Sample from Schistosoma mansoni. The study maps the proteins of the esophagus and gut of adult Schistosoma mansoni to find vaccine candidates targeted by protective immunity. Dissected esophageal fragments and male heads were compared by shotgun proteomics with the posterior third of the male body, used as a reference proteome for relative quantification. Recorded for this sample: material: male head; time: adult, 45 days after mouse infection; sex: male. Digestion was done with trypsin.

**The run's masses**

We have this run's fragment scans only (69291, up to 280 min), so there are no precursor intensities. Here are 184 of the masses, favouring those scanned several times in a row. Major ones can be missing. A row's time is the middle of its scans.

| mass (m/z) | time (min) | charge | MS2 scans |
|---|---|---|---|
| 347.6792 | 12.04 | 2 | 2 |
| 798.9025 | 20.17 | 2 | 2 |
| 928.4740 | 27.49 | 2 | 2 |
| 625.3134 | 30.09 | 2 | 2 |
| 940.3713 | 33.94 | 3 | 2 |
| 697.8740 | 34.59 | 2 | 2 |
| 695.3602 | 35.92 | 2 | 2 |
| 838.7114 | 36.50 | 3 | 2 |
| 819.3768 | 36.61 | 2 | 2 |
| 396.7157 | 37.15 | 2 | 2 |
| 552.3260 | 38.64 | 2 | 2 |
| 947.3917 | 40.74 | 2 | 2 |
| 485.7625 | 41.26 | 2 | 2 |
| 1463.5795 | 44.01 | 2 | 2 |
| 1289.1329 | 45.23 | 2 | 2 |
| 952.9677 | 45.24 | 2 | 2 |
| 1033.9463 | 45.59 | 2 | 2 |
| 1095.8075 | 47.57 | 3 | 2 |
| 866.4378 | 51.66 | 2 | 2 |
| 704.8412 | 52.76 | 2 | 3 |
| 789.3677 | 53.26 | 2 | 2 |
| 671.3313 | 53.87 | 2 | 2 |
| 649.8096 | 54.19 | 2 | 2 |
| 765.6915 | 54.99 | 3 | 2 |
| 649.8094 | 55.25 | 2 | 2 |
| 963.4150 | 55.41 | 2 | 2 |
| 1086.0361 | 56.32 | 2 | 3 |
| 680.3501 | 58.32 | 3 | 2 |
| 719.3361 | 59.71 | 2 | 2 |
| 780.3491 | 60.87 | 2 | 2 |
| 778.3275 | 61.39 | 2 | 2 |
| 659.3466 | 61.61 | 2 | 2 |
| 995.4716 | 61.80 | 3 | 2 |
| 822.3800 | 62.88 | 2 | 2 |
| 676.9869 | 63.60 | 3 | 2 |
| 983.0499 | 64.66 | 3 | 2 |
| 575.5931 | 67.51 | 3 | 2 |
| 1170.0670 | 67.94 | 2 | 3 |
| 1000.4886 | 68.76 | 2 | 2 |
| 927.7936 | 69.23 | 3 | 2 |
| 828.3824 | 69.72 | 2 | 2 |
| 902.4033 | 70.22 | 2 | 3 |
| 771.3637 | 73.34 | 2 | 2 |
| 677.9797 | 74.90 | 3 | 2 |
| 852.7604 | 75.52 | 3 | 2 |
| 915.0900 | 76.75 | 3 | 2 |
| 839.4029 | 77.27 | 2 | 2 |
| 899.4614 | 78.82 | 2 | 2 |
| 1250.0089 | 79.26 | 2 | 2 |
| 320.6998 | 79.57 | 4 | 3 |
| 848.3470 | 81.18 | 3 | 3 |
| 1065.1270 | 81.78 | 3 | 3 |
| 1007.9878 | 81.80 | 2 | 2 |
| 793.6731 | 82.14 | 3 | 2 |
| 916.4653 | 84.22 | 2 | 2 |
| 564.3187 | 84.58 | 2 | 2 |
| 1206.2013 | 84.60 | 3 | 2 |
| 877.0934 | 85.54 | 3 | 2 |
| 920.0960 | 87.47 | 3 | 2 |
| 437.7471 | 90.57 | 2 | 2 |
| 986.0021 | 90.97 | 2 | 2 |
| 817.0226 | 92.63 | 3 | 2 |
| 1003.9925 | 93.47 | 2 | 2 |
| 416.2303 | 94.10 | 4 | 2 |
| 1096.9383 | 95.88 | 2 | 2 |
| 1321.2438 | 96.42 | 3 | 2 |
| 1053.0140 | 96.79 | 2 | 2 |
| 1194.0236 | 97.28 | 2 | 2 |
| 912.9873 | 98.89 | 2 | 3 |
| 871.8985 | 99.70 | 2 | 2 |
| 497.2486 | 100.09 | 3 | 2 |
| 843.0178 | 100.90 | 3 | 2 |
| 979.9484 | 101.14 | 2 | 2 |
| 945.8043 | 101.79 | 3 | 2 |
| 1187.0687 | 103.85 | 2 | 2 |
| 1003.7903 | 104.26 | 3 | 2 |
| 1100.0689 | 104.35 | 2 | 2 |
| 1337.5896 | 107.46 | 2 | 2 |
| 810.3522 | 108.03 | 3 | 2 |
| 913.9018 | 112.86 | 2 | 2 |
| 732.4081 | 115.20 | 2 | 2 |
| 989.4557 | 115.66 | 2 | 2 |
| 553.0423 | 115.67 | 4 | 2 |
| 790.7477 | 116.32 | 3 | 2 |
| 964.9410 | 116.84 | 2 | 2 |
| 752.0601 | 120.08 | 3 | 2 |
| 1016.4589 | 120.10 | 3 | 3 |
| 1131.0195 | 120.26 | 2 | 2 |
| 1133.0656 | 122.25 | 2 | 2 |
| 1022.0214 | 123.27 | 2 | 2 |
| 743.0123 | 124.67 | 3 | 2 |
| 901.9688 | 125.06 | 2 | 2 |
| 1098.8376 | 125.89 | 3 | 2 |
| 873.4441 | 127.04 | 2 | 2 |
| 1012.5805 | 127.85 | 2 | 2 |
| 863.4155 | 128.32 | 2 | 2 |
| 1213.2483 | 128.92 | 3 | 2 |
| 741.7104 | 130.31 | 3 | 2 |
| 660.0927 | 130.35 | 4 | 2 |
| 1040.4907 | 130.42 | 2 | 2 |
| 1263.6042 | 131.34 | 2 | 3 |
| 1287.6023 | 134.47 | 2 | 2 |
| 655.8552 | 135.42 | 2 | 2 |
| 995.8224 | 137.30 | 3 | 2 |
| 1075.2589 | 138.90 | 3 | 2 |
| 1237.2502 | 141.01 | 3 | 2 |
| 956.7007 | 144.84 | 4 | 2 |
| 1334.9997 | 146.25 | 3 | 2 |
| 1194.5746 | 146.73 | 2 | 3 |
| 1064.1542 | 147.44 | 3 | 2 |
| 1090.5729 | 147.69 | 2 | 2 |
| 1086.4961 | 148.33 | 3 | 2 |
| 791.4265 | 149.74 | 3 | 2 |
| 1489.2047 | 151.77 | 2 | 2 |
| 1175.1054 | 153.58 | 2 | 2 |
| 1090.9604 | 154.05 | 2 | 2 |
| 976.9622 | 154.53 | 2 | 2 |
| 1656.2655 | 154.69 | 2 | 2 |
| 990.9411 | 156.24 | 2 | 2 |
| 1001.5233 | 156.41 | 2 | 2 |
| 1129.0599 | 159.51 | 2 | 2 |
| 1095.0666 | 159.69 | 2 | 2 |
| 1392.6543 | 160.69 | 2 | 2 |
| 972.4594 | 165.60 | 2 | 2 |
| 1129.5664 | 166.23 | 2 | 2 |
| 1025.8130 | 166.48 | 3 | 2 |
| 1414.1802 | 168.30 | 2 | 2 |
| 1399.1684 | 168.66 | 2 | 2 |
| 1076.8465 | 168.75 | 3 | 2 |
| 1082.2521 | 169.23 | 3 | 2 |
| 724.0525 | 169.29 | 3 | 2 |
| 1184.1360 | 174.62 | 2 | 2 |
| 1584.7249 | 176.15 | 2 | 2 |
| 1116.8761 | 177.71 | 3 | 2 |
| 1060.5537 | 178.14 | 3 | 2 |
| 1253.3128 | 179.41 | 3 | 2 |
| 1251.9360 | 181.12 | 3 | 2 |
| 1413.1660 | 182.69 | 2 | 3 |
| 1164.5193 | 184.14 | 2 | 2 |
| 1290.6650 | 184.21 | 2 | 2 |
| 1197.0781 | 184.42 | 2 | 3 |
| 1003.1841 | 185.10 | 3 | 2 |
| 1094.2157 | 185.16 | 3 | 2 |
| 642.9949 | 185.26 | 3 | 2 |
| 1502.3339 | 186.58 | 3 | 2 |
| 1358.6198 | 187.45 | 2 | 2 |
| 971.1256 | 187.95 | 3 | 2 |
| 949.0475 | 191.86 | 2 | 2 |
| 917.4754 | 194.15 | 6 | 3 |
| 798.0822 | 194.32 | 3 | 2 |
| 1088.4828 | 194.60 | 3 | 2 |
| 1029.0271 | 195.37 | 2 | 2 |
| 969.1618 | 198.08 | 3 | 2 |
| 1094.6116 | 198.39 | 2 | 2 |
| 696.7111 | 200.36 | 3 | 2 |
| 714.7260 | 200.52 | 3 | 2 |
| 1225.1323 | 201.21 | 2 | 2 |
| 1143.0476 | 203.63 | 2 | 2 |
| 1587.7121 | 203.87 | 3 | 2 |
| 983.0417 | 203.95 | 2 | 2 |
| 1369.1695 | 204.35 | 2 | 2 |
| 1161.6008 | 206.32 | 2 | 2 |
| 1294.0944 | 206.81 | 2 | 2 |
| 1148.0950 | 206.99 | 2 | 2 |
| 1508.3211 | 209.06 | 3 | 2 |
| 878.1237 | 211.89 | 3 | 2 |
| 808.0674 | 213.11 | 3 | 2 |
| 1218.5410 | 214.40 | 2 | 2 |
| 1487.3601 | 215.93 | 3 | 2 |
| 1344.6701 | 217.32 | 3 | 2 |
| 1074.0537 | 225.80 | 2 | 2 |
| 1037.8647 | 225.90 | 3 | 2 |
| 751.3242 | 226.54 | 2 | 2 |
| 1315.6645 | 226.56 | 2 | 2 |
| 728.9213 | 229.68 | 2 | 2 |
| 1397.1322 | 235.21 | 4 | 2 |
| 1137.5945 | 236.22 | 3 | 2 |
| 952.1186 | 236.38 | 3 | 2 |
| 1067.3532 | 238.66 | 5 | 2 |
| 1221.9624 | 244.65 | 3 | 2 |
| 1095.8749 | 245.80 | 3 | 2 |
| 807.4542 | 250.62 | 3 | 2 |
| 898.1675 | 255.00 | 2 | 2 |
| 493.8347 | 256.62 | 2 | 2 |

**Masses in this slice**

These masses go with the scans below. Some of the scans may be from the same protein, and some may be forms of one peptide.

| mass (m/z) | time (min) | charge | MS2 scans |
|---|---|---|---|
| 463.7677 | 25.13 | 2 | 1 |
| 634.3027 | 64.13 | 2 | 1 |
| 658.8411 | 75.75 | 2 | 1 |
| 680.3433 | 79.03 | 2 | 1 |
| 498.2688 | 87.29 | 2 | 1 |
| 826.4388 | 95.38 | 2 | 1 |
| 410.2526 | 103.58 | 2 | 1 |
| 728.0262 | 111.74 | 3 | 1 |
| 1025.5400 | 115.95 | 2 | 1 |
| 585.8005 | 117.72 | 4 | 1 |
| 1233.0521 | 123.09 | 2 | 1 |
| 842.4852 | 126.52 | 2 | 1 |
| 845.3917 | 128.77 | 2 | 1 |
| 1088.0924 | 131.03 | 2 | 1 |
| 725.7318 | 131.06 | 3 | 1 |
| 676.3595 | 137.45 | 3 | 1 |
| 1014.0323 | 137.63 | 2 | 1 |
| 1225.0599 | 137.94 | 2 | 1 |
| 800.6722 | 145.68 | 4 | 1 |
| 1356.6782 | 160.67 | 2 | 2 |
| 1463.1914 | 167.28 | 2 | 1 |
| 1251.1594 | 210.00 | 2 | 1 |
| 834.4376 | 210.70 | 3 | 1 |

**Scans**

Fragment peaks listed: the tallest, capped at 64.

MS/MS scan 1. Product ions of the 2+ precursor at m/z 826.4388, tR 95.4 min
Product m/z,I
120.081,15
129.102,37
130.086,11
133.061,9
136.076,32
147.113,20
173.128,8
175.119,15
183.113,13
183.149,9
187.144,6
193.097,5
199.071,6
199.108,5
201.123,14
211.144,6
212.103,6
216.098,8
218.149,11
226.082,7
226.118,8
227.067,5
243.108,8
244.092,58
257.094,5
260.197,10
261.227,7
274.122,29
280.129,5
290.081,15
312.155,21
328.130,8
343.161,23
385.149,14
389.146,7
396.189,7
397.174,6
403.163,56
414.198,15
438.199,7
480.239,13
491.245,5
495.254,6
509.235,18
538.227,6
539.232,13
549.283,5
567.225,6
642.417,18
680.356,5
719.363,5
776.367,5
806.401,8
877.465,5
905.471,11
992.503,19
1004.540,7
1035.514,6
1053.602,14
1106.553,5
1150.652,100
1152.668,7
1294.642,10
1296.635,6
Sequence: IC[Carbamidomethyl]EVPPENAPLSVVK [0.90]
Protein: Pyruvate kinase (A0A5K4EZZ9)
Explained peaks: y1-H2O 129.10; y1-NH3 130.09; y1 147.11; b2 274.12; b3-H2O 385.15; int(C[Carbamidomethyl]EV) 389.15; b3 403.16; int(PPEN) 438.20; int(PPENA) 509.24; y6 642.42; y10 1053.60; y11 1150.65

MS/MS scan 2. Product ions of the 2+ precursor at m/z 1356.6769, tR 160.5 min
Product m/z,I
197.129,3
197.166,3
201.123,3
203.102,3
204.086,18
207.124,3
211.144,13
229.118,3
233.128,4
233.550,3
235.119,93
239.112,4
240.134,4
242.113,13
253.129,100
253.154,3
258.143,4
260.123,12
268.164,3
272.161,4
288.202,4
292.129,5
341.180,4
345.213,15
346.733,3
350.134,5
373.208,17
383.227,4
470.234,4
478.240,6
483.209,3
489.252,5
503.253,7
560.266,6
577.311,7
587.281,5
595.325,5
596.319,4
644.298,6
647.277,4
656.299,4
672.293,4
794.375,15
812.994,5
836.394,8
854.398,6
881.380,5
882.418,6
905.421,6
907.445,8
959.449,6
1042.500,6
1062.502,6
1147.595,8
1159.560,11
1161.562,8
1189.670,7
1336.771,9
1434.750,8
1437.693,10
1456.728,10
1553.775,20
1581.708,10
Sequence: no confident match

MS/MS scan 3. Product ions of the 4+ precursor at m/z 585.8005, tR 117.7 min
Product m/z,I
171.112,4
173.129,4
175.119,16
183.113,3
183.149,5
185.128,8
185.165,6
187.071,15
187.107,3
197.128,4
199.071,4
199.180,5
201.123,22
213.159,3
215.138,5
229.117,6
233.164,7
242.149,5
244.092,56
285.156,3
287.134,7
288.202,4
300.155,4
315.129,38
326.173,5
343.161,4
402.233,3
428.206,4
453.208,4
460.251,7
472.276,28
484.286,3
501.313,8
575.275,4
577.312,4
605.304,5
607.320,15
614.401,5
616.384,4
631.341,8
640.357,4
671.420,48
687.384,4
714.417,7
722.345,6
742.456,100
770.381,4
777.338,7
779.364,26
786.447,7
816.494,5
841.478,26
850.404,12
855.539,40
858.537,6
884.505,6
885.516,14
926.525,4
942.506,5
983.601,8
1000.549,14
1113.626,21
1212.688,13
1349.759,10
Sequence: LASGC[Carbamidomethyl]WDSIHVIDVVERPSAK isolated at M+1 [0.90]
Protein: F-actin-capping protein subunit beta (A0A5K4F8V1)
Explained peaks: b2 185.13; y2-NH3 201.12; y4 402.23; y6 687.38; y7 786.45; y8 885.52; y9 1000.55; y10 1113.63; y11 1212.69; y12 1349.76

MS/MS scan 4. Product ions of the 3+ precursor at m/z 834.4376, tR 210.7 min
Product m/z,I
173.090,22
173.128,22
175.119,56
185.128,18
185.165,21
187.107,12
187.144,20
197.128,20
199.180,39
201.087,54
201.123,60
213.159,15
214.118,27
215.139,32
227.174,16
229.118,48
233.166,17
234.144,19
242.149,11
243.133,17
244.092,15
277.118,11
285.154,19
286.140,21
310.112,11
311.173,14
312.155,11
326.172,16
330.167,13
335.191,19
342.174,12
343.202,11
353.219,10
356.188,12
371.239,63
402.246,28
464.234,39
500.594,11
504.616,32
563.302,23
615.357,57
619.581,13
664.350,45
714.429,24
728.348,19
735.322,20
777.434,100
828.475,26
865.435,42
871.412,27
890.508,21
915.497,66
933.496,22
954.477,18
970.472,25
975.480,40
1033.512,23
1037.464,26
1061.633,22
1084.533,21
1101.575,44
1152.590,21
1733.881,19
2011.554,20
Sequence: AEISDVANAVLDGADGLILTVETSK [0.90]
Protein: Pyruvate kinase (A0A5K4EZZ9)
Explained peaks: a2 173.09; b2 201.09; y2 234.14; int(DGA) 244.09; int(VAN) 285.15; int(DVA) 286.14; int(EIS-H2O) 312.16; int(EIS) 330.17; y3 335.19; y4 464.23; y5 563.30; y6 664.35; y7 777.43; b9 871.41; y8 890.51; b10 970.47

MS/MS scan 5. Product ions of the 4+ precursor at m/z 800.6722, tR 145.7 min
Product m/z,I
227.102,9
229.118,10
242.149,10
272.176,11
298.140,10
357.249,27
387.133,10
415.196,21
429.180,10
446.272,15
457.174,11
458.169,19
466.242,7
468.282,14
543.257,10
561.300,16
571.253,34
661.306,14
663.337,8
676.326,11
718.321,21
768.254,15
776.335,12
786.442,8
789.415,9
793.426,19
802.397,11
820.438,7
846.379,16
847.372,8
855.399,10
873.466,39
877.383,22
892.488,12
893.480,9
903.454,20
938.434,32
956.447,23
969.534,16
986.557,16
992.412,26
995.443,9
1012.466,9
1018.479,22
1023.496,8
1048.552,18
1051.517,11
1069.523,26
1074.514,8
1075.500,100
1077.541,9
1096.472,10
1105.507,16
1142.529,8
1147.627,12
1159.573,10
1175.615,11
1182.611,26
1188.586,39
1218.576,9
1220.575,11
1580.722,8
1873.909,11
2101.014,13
Sequence: INHTLVDVISLKPEHC[Carbamidomethyl]EDILSSVDQPLK [0.90]
Protein: F-actin-capping protein subunit beta (A0A5K4F8V1)
Explained peaks: y3 357.25; b4 466.24; y4-NH3 468.28; y7 786.44; b7 793.43; y8 873.47; b8 892.49; y9-NH3 969.53; y9 986.56; b18 2101.01
Looks chimeric with: SFHPGTEVTILLLDTDGEEQAK (3+, m/z 800.74): b8 855.40; b9 956.45; y9 992.41; y10 1105.51; b11 1182.61

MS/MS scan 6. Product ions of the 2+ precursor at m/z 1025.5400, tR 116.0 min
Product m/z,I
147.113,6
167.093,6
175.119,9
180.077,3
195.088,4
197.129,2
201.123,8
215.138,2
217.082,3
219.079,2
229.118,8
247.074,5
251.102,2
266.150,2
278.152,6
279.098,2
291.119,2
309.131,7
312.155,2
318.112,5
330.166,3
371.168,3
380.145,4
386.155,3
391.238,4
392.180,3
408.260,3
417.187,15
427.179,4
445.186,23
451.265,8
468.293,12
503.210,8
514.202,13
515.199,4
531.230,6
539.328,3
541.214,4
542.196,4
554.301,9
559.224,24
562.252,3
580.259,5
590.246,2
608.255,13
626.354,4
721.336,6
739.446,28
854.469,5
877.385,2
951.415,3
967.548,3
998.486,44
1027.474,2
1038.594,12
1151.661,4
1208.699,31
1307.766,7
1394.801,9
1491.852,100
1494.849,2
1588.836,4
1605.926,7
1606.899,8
Sequence: SYGHNPSVGIALDLSAPPVR [0.99]
Protein: Pyruvate kinase (A0A5K4EZZ9)
Explained peaks: int(GH-CO) 167.09; y1 175.12; int(GH) 195.09; int(PV) 197.13; int(LS) 201.12; int(LD) 229.12; b2 251.10; int(APP) 266.15; int(GHN) 309.13; a4 417.19; b4 445.19; y4-NH3 451.27; y4 468.29; a5 531.23; y5 539.33; b5-H2O 541.21; b5-NH3 542.20; b5 559.22; y6 626.35; y7 739.45; y8 854.47; y9 967.55; y10 1038.59; y12 1208.70; y13 1307.77; y14 1394.80; y15 1491.85

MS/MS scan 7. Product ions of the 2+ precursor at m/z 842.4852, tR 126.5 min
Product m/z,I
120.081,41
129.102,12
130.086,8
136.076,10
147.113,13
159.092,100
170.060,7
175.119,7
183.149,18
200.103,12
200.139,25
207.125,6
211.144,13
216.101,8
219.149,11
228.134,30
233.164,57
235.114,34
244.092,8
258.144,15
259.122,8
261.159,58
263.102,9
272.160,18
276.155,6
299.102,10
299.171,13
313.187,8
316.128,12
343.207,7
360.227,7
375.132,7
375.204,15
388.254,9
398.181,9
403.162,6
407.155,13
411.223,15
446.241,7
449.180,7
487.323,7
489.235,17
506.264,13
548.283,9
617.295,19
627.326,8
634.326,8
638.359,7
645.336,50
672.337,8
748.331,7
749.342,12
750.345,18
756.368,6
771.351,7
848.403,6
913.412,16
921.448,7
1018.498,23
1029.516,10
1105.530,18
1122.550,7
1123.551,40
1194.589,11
Sequence: TGLVNQSVDGIIVLQK [0.90]
Protein: Pyruvate kinase (A0A5K4EZZ9)
Explained peaks: y1-H2O 129.10; y1-NH3 130.09; y1 147.11; y2-NH3 258.14; b3 272.16; y3 388.25; y4 487.32
Looks chimeric with: DFWESPFEPHYTK (2+, m/z 841.88): b2 263.10; y3 411.22; b3 449.18; y4 548.28; y5 645.34; y7 921.45; y8 1018.50; y9 1105.53

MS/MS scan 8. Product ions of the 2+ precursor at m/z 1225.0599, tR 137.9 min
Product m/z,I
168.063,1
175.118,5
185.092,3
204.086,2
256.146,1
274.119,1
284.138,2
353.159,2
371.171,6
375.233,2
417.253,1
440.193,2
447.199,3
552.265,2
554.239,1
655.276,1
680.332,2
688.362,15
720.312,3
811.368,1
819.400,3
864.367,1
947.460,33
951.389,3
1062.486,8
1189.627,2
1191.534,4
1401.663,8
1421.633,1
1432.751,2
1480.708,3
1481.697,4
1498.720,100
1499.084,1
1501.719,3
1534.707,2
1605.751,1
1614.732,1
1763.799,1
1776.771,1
Sequence: SPWSNTYDPPLEDGAMPSESLR [0.90]
Protein: F-actin-capping protein subunit beta (A0A5K4F8V1)
Explained peaks: y1 175.12; b2 185.09; int(PW-CO) 256.15; int(WS) 274.12; int(PW) 284.14; b3-H2O 353.16; b3 371.17; y3 375.23; b4-H2O 440.19; int(PPLED) 552.27; b5-H2O 554.24; b6-H2O 655.28; y6 688.36; y7 819.40; y9 947.46; b8 951.39; y10 1062.49; y11 1191.53; y13 1401.66; y14-H2O 1480.71; y14-NH3 1481.70; y14 1498.72

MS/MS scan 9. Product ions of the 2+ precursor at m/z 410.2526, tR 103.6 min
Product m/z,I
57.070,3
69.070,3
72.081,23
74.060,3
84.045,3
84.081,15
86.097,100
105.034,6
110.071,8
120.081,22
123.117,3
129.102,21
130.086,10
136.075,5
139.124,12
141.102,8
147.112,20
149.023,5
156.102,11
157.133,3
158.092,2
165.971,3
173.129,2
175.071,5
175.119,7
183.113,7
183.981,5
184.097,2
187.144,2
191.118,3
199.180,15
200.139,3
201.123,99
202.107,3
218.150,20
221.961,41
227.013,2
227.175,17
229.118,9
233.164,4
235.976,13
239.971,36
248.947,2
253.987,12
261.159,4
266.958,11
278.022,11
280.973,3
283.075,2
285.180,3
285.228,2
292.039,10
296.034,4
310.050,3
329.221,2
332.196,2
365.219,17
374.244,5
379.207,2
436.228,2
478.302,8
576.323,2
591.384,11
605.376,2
Sequence: DILLFAK [0.99]
Protein: Pyruvate kinase (A0A5K4EZZ9)
Explained peaks: imm(K-NH3) 84.08; imm(L/I) 86.10; imm(F) 120.08; y1-H2O 129.10; y1-NH3 130.09; y1 147.11; int(IL-CO) 199.18; y2-H2O 200.14; a2 201.12; y2 218.15; int(IL) 227.18; b2 229.12; int(LF-CO) 233.16; int(LF) 261.16; int(LFA) 332.20; y3 365.22; int(LLF) 374.24; y4 478.30; y5 591.38

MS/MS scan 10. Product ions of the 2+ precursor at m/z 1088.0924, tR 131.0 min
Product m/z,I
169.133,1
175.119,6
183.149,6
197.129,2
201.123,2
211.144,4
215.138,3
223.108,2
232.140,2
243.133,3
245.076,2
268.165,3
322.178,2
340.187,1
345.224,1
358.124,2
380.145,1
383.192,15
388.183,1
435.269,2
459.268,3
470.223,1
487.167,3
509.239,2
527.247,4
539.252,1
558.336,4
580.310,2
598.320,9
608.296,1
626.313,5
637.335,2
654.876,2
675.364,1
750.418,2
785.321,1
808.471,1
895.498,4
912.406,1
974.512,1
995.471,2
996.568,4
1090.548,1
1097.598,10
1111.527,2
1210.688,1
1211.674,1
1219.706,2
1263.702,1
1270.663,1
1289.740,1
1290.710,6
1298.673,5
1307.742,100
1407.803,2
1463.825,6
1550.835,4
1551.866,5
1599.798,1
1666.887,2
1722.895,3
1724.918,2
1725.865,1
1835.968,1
Sequence: ELPLGDSGVPITTSHIVNIGR [0.99]
Protein: F-actin-capping protein subunit beta (A0A5K4F8V1)
Explained peaks: int(VP-CO) 169.13; y1 175.12; int(LP-CO) 183.15; int(VP) 197.13; int(LP) 211.14; a2 215.14; y2 232.14; b2 243.13; int(PLG) 268.17; b3-H2O 322.18; b3 340.19; y3 345.22; int(PLGD) 383.19; y4 459.27; int(PLGDS) 470.22; int(PLGDSG) 527.25; y5 558.34; y7 808.47; y8 895.50; y9 996.57; y10 1097.60; y11 1210.69; y12-H2O 1289.74; y12-NH3 1290.71; y12 1307.74; y14 1463.83; y15 1550.84; y17 1722.90; y18 1835.97

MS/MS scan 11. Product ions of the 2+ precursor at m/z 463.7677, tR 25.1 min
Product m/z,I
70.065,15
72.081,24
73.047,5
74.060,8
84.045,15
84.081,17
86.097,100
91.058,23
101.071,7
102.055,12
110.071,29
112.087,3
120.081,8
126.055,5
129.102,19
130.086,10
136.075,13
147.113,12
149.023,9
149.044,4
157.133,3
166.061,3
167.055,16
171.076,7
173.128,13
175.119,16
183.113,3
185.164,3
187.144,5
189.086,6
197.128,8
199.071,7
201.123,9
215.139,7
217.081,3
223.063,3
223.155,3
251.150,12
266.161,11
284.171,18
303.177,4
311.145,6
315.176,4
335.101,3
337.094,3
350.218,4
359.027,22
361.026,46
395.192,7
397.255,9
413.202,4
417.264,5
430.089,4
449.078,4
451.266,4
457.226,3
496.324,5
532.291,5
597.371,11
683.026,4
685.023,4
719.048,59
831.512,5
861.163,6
Sequence: ESLTVLHK [0.99]
Protein: Pyruvate kinase (A0A5K4EZZ9)
Explained peaks: imm(V) 72.08; imm(T) 74.06; imm(E-H2O) 84.05; imm(K-NH3) 84.08; imm(L/I) 86.10; a1 102.06; imm(H) 110.07; y1-H2O 129.10; y1-NH3 130.09; y1 147.11; a2 189.09; b2-H2O 199.07; b2 217.08; y2-H2O 266.16; y2 284.17; int(VLH) 350.22; y3 397.26; b4-H2O 413.20; int(TVLH) 451.27; y4 496.32; y5 597.37

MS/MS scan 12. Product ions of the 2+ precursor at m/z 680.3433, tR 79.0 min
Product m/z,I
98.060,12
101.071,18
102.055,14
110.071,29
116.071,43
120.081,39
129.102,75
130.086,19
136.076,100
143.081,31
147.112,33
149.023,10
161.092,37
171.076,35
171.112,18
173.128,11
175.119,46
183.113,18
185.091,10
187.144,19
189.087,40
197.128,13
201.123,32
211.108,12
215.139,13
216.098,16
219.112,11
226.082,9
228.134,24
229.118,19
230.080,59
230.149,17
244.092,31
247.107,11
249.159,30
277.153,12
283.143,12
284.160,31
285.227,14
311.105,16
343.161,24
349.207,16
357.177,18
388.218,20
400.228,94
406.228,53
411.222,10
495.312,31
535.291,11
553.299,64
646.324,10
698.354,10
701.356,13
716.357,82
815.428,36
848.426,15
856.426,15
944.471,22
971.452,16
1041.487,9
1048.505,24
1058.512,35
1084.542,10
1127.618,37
Sequence: STLNEVYFGTTK [0.99]
Protein: F-actin-capping protein subunit beta (A0A5K4F8V1)
Explained peaks: imm(E) 102.06; imm(F) 120.08; y1-H2O 129.10; y1-NH3 130.09; imm(Y) 136.08; y1 147.11; a2 161.09; b2-H2O 171.08; int(TL-CO) 187.14; b2 189.09; int(TL-H2O) 197.13; int(EV-CO) 201.12; int(EV-H2O) 211.11; int(TL) 215.14; int(NE-CO) 216.10; int(NE-H2O) 226.08; int(LN) 228.13; int(EV) 229.12; y2-H2O 230.15; int(NE) 244.09; b3-H2O 284.16; int(NEV) 343.16; y3 349.21; int(LNE) 357.18; y4-H2O 388.22; y4 406.23; y5-H2O 535.29; y5 553.30; y6-H2O 698.35; y6 716.36; y7 815.43; y8 944.47; y9-NH3 1041.49; y9 1058.51

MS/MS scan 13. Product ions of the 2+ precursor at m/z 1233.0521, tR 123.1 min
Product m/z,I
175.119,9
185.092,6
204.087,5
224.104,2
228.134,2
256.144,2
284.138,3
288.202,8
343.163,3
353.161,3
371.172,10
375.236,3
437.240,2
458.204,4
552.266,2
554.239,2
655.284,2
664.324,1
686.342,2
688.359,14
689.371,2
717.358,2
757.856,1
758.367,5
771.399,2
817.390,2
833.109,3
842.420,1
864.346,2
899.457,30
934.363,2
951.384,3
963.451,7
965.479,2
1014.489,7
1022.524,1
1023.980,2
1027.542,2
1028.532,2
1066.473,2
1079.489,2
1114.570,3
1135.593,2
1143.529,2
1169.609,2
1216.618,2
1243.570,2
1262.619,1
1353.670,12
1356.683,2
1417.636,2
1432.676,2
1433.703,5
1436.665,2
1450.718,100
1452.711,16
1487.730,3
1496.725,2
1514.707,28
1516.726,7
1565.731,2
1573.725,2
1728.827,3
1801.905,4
Against scan 8, this peptide measures about 15.98 Da heavier. The peaks in common include scan 8's b2, b3, b8, y1, y3 and y6. Shifted by that mass: that scan's y9 to 963.45, y14 to 1514.71.
Sequence: SPWSNTYDPPLEDGAM[Oxidation]PSESLR [0.90]
Protein: F-actin-capping protein subunit beta (A0A5K4F8V1)
Explained peaks: y1 175.12; b2 185.09; y2 288.20; b3-H2O 353.16; b3 371.17; y3 375.24; int(PPLE) 437.24; b4 458.20; int(PPLED) 552.27; b5-H2O 554.24; b6-H2O 655.28; y6 688.36; y14 2+ 757.86; y7-CH4SO 771.40; y7-H2O 817.39; y9-CH4SO 899.46; b8-NH3 934.36; b8 951.38; y9 963.45; y10-CH4SO 1014.49; y11-CH4SO 1143.53; y13-CH4SO 1353.67; y14-CH4SO 1450.72; y14-H2O 1496.73; y14 1514.71

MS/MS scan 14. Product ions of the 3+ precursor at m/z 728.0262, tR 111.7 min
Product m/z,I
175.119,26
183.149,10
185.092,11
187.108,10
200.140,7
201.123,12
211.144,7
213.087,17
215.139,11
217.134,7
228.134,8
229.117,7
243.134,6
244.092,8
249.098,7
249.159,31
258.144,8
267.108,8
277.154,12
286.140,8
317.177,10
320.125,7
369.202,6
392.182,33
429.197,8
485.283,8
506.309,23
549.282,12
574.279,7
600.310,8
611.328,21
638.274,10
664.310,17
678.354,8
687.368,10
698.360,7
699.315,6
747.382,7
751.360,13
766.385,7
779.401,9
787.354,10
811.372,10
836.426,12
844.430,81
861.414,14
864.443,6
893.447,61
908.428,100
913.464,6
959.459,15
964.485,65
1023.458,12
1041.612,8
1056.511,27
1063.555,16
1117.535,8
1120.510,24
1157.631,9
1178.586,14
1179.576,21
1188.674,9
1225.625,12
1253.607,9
Sequence: LELC[Carbamidomethyl]HLGPESIAYSPGPANR isolated at M+1 [0.80]
Protein: Family C2 unassigned peptidase (C02 family) (A0A3Q0KBN6), if the peptide is right
Explained peaks: y1 175.12; a2 215.14; b2 243.13; y6 611.33; y7 698.36; b6 766.39; y8 861.41

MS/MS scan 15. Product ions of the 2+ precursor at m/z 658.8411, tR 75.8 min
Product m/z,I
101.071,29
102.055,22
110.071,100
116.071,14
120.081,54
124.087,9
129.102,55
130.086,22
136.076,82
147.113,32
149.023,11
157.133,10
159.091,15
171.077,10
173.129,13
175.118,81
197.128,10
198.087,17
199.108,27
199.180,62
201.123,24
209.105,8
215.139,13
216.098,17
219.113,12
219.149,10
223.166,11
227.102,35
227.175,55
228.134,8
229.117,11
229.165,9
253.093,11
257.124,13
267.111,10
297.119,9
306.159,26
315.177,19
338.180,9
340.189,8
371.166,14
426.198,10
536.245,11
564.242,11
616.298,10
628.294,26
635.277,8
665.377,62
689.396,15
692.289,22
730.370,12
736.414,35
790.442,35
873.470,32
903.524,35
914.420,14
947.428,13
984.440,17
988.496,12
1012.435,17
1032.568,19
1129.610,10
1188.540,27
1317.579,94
Sequence: QSIDHAPFFVR [0.99]
Protein: Pyruvate kinase (A0A5K4EZZ9)
Explained peaks: a1 101.07; imm(H) 110.07; imm(F) 120.08; y1 175.12; b2-H2O 198.09; b2 216.10; b4-H2O 426.20; b5-NH3 564.24; b6-NH3 635.28; y5 665.38; y6 736.41; y7 873.47; y8 988.50

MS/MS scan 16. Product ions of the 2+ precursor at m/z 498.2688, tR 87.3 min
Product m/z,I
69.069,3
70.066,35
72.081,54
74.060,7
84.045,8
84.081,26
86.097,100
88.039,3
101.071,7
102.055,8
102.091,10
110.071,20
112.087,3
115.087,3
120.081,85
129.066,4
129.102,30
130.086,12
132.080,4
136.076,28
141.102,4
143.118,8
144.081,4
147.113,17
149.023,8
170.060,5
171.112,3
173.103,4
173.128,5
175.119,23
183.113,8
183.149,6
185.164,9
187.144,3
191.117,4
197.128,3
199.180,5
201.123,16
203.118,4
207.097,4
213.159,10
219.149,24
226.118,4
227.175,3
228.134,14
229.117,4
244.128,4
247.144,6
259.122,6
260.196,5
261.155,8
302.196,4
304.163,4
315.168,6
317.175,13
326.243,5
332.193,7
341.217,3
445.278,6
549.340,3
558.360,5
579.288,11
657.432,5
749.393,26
Sequence: FVGIGFAER [0.95]
Protein: DUF1681 domain-containing protein (G4V5L5)
Explained peaks: imm(V) 72.08; imm(E-H2O) 84.05; imm(L/I) 86.10; imm(E) 102.06; imm(R-NH3) 112.09; imm(F) 120.08; int(GI-CO) 143.12; int(GI) 171.11; y1 175.12; a2 219.15; int(GIG) 228.13; b2 247.14; b3 304.16; y5 579.29; y7 749.39

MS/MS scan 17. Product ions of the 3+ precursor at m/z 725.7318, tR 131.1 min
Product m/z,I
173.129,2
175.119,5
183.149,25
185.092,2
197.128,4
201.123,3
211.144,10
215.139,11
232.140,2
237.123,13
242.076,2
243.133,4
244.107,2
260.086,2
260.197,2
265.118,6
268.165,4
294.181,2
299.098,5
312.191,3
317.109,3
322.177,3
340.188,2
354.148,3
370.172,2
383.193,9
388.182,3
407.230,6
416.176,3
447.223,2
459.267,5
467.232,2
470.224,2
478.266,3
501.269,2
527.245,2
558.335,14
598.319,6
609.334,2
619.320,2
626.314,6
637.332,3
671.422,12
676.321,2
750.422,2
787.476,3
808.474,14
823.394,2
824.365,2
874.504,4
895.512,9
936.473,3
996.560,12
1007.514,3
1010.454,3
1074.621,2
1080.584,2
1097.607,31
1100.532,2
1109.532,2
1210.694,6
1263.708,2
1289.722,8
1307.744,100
Same neutral mass as scan 10, in a different charge state and at about the same time. The peaks in common include scan 10's y4, y5, y7, y8, y9, y10, y11 and y12.
Sequence: ELPLGDSGVPITTSHIVNIGR [0.99]
Protein: F-actin-capping protein subunit beta (A0A5K4F8V1)
Explained peaks: y1 175.12; int(LP-CO) 183.15; int(VP) 197.13; int(LP) 211.14; a2 215.14; y2 232.14; int(GDS-H2O) 242.08; b2 243.13; int(GDS) 260.09; int(PLG) 268.17; a3 312.19; int(GDSG) 317.11; b3-H2O 322.18; b3 340.19; int(PLGD) 383.19; y4 459.27; int(PLGDS) 470.22; int(PLGDSG) 527.25; y5 558.34; int(PITTSH) 637.33; y6 671.42; y7 808.47; y8 895.51; y9 996.56; y10-NH3 1080.58; y10 1097.61; y11 1210.69; y12-H2O 1289.72; y12 1307.74

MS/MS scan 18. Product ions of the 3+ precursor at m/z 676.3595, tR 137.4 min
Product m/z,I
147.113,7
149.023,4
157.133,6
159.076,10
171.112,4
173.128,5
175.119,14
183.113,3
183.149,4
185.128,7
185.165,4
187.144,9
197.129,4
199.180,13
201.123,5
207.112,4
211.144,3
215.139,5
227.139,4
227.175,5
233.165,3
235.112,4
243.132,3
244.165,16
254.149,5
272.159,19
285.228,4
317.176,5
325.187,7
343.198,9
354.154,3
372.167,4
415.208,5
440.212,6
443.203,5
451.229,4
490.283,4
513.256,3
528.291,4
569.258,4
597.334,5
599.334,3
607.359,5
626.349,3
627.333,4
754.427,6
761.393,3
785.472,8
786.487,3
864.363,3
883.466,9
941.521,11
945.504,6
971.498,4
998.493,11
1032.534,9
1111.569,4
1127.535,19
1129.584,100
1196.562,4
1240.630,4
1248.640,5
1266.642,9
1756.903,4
Sequence: SALAIASFHPSC[Carbamidomethyl]PVVAIMR [0.99]
Protein: Pyruvate kinase (A0A5K4EZZ9)
Explained peaks: int(AL-CO) 157.13; b2 159.08; int(VA) 171.11; y1 175.12; int(AL) 185.13; int(PV) 197.13; a3 244.17; b3-H2O 254.15; b3 272.16; b4-H2O 325.19; b4 343.20; int(SFH-H2O) 354.15; int(SFH) 372.17; int(ASFH) 443.20; y4 490.28; y7 785.47; y8 945.50; y9 1032.53; y10-H2O 1111.57; y10 1129.58; y11-H2O 1248.64; y11 1266.64

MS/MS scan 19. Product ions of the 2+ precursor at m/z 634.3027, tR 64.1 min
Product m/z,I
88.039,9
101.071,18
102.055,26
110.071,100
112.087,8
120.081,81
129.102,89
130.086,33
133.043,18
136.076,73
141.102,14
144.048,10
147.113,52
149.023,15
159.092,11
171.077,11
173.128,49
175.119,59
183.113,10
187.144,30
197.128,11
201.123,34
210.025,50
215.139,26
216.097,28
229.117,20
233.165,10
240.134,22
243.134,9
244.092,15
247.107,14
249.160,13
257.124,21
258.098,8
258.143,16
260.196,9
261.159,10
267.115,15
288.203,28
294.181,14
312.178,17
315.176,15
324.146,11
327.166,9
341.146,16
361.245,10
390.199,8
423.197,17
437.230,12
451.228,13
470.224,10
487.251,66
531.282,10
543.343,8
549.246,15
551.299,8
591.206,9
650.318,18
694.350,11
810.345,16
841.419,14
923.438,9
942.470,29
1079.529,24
Sequence: GSLSLC[Carbamidomethyl]YPNEK [0.99]
Protein: Pyruvate kinase (A0A5K4EZZ9)
Explained peaks: imm(E) 102.06; y1-H2O 129.10; y1-NH3 130.09; imm(C(cam)) 133.04; imm(Y) 136.08; y1 147.11; b3-H2O 240.13; b3 258.14; b4-H2O 327.17; int(PNE) 341.15; y3 390.20; y4-NH3 470.22; y4 487.25; y5 650.32; y6 810.35

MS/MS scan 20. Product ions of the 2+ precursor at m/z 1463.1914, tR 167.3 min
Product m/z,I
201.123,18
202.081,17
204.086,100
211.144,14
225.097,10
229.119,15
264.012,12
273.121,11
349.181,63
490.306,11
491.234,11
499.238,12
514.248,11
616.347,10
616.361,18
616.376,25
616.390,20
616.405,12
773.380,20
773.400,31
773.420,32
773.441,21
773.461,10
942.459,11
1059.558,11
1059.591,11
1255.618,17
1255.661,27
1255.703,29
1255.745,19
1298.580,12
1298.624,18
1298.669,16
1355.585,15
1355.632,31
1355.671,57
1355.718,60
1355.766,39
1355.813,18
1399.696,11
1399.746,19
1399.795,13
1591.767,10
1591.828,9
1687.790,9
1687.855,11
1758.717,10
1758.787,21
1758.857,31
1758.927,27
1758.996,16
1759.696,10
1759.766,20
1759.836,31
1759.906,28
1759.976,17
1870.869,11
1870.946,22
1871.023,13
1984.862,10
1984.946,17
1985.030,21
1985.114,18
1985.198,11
Sequence: NSGQLYAEC[Carbamidomethyl]PVDSFPGISVEPVIDSSR isolated at M+2 [0.30]
Protein: DUF1681 domain-containing protein (G4V5L5), if the peptide is right
Explained peaks: b2 202.08; y3 349.18; y7 773.42; y18-NH3 2+ 942.46; y13 1355.72; y16-NH3 1687.79

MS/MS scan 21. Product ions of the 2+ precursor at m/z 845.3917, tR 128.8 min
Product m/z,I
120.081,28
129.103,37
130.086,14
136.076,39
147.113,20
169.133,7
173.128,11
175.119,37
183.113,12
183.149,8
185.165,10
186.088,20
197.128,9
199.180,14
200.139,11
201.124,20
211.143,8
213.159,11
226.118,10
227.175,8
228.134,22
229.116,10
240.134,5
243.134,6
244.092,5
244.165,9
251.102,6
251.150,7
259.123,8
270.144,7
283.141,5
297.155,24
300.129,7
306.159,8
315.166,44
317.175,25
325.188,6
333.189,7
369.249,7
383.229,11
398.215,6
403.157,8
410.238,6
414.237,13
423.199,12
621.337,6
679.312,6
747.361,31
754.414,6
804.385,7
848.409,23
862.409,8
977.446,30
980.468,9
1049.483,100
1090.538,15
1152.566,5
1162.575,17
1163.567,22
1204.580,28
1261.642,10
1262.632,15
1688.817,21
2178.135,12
Sequence: ANNWNLETPMWTGR [0.99]
Protein: DUF1681 domain-containing protein (G4V5L5)
Explained peaks: y1 175.12; b2 186.09; b3 300.13; y3 333.19; y6 747.36; y7 848.41; y8 977.45; y9 1090.54; y10 1204.58
Looks chimeric with: INSLVIPNQAFGEMR (2+, m/z 844.94): b2 228.13; y2 306.16; b3 315.17; y9 1049.48; y10 1162.58; y11 1261.64

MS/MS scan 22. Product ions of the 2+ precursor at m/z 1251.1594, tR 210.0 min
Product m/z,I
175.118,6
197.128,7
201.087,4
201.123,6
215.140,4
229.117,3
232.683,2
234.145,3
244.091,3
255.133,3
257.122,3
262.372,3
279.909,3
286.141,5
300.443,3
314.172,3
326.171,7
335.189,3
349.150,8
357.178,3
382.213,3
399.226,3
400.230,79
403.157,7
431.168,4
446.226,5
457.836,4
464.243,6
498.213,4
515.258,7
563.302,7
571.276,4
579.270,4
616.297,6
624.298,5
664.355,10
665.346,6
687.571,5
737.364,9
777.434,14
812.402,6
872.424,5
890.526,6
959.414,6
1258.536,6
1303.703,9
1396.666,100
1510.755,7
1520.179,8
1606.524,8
The same neutral mass as scan 4, in a different charge state. The peaks in common include that scan's b2, y2, y3, y4, y5, y6, y7 and y8.
Sequence: AEISDVANAVLDGADGLILTVETSK [0.90]
Protein: Pyruvate kinase (A0A5K4EZZ9)
Explained peaks: b2 201.09; y2 234.15; b3 314.17; y3 335.19; y4-H2O 446.23; y4 464.24; b5-H2O 498.21; y5 563.30; y6 664.36; y7 777.43; y8 890.53; y13 1303.70

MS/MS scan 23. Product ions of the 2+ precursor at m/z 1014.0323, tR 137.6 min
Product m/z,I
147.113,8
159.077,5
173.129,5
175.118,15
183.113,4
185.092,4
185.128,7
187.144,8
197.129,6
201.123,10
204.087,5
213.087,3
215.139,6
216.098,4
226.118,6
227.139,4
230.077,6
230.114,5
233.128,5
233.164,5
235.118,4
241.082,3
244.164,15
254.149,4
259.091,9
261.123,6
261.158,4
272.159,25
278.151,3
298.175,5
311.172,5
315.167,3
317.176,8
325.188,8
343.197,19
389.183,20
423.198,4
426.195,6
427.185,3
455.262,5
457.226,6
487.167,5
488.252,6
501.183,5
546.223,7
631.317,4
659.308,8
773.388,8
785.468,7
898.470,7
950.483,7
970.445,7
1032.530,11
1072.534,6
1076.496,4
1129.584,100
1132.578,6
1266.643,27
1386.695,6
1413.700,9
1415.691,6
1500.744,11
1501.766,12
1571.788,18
The same neutral mass as scan 18, in a different charge state and at about the same time. Recurring here: that scan's b2, b3, b4, y1, y7, y9, y10 and y11.
Sequence: SALAIASFHPSC[Carbamidomethyl]PVVAIMR [0.99]
Protein: Pyruvate kinase (A0A5K4EZZ9)
Explained peaks: b2 159.08; y1 175.12; int(PS) 185.09; int(AL) 185.13; int(PV) 197.13; int(HP) 235.12; a3 244.16; b3-H2O 254.15; b3 272.16; b4-H2O 325.19; b4 343.20; y7 785.47; b9 898.47; y9 1032.53; y10 1129.58; y11 1266.64; y12 1413.70; y13 1500.74; y14 1571.79

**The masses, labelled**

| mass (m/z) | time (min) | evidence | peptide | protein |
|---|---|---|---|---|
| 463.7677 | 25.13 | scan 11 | ESLTVLHK | Pyruvate kinase (A0A5K4EZZ9) |
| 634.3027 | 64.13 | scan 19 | GSLSLC[Carbamidomethyl]YPNEK | Pyruvate kinase (A0A5K4EZZ9) |
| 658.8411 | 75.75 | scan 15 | QSIDHAPFFVR | Pyruvate kinase (A0A5K4EZZ9) |
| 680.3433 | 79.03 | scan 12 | STLNEVYFGTTK | F-actin-capping protein subunit beta (A0A5K4F8V1) |
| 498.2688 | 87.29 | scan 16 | FVGIGFAER | DUF1681 domain-containing protein (G4V5L5) |
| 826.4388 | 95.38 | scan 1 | IC[Carbamidomethyl]EVPPENAPLSVVK | Pyruvate kinase (A0A5K4EZZ9) |
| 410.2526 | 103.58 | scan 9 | DILLFAK | Pyruvate kinase (A0A5K4EZZ9) |
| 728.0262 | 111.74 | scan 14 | LELC[Carbamidomethyl]HLGPESIAYSPGPANR isolated at M+1 (uncertain) | Family C2 unassigned peptidase (C02 family) (A0A3Q0KBN6), if the peptide is right |
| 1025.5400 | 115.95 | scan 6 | SYGHNPSVGIALDLSAPPVR | Pyruvate kinase (A0A5K4EZZ9) |
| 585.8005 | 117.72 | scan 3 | LASGC[Carbamidomethyl]WDSIHVIDVVERPSAK isolated at M+1 | F-actin-capping protein subunit beta (A0A5K4F8V1) |
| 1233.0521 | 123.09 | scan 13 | SPWSNTYDPPLEDGAM[Oxidation]PSESLR | F-actin-capping protein subunit beta (A0A5K4F8V1) |
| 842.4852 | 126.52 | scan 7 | TGLVNQSVDGIIVLQK | Pyruvate kinase (A0A5K4EZZ9) |
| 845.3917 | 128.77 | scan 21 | ANNWNLETPMWTGR | DUF1681 domain-containing protein (G4V5L5) |
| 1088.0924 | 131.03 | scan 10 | ELPLGDSGVPITTSHIVNIGR | F-actin-capping protein subunit beta (A0A5K4F8V1) |
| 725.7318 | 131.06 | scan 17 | ELPLGDSGVPITTSHIVNIGR | F-actin-capping protein subunit beta (A0A5K4F8V1) |
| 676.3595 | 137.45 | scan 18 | SALAIASFHPSC[Carbamidomethyl]PVVAIMR | Pyruvate kinase (A0A5K4EZZ9) |
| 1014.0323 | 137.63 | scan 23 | SALAIASFHPSC[Carbamidomethyl]PVVAIMR | Pyruvate kinase (A0A5K4EZZ9) |
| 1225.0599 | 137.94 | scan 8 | SPWSNTYDPPLEDGAMPSESLR | F-actin-capping protein subunit beta (A0A5K4F8V1) |
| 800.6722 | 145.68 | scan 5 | INHTLVDVISLKPEHC[Carbamidomethyl]EDILSSVDQPLK | F-actin-capping protein subunit beta (A0A5K4F8V1) |
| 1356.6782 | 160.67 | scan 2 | unlabelled | - |
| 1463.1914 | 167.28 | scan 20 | NSGQLYAEC[Carbamidomethyl]PVDSFPGISVEPVIDSSR isolated at M+2 (only a guess) | DUF1681 domain-containing protein (G4V5L5), if the peptide is right |
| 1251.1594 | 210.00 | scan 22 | AEISDVANAVLDGADGLILTVETSK | Pyruvate kinase (A0A5K4EZZ9) |
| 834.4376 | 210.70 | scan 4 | AEISDVANAVLDGADGLILTVETSK | Pyruvate kinase (A0A5K4EZZ9) |

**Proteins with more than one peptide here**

- Scans 1, 4, 6, 7, 9, 11, 15, 18, 19, 22 and 23: 9 peptides of Pyruvate kinase (A0A5K4EZZ9). These scans cover residues 33-43, 97-132, 260-266, 291-301, 339-363, 369-376, 437-455 and 527-541 of its 550 residues.
- Scans 3, 5, 8, 10, 12, 13 and 17: 5 peptides of F-actin-capping protein subunit beta (A0A5K4F8V1). These scans cover residues 55-82, 107-128, 176-196, 233-253 and 264-275 of its 310 residues.
- Scans 16 and 21: 2 peptides of DUF1681 domain-containing protein (G4V5L5). These scans cover residues 29-42 and 101-109 of its 253 residues. Scan 20 may belong here too.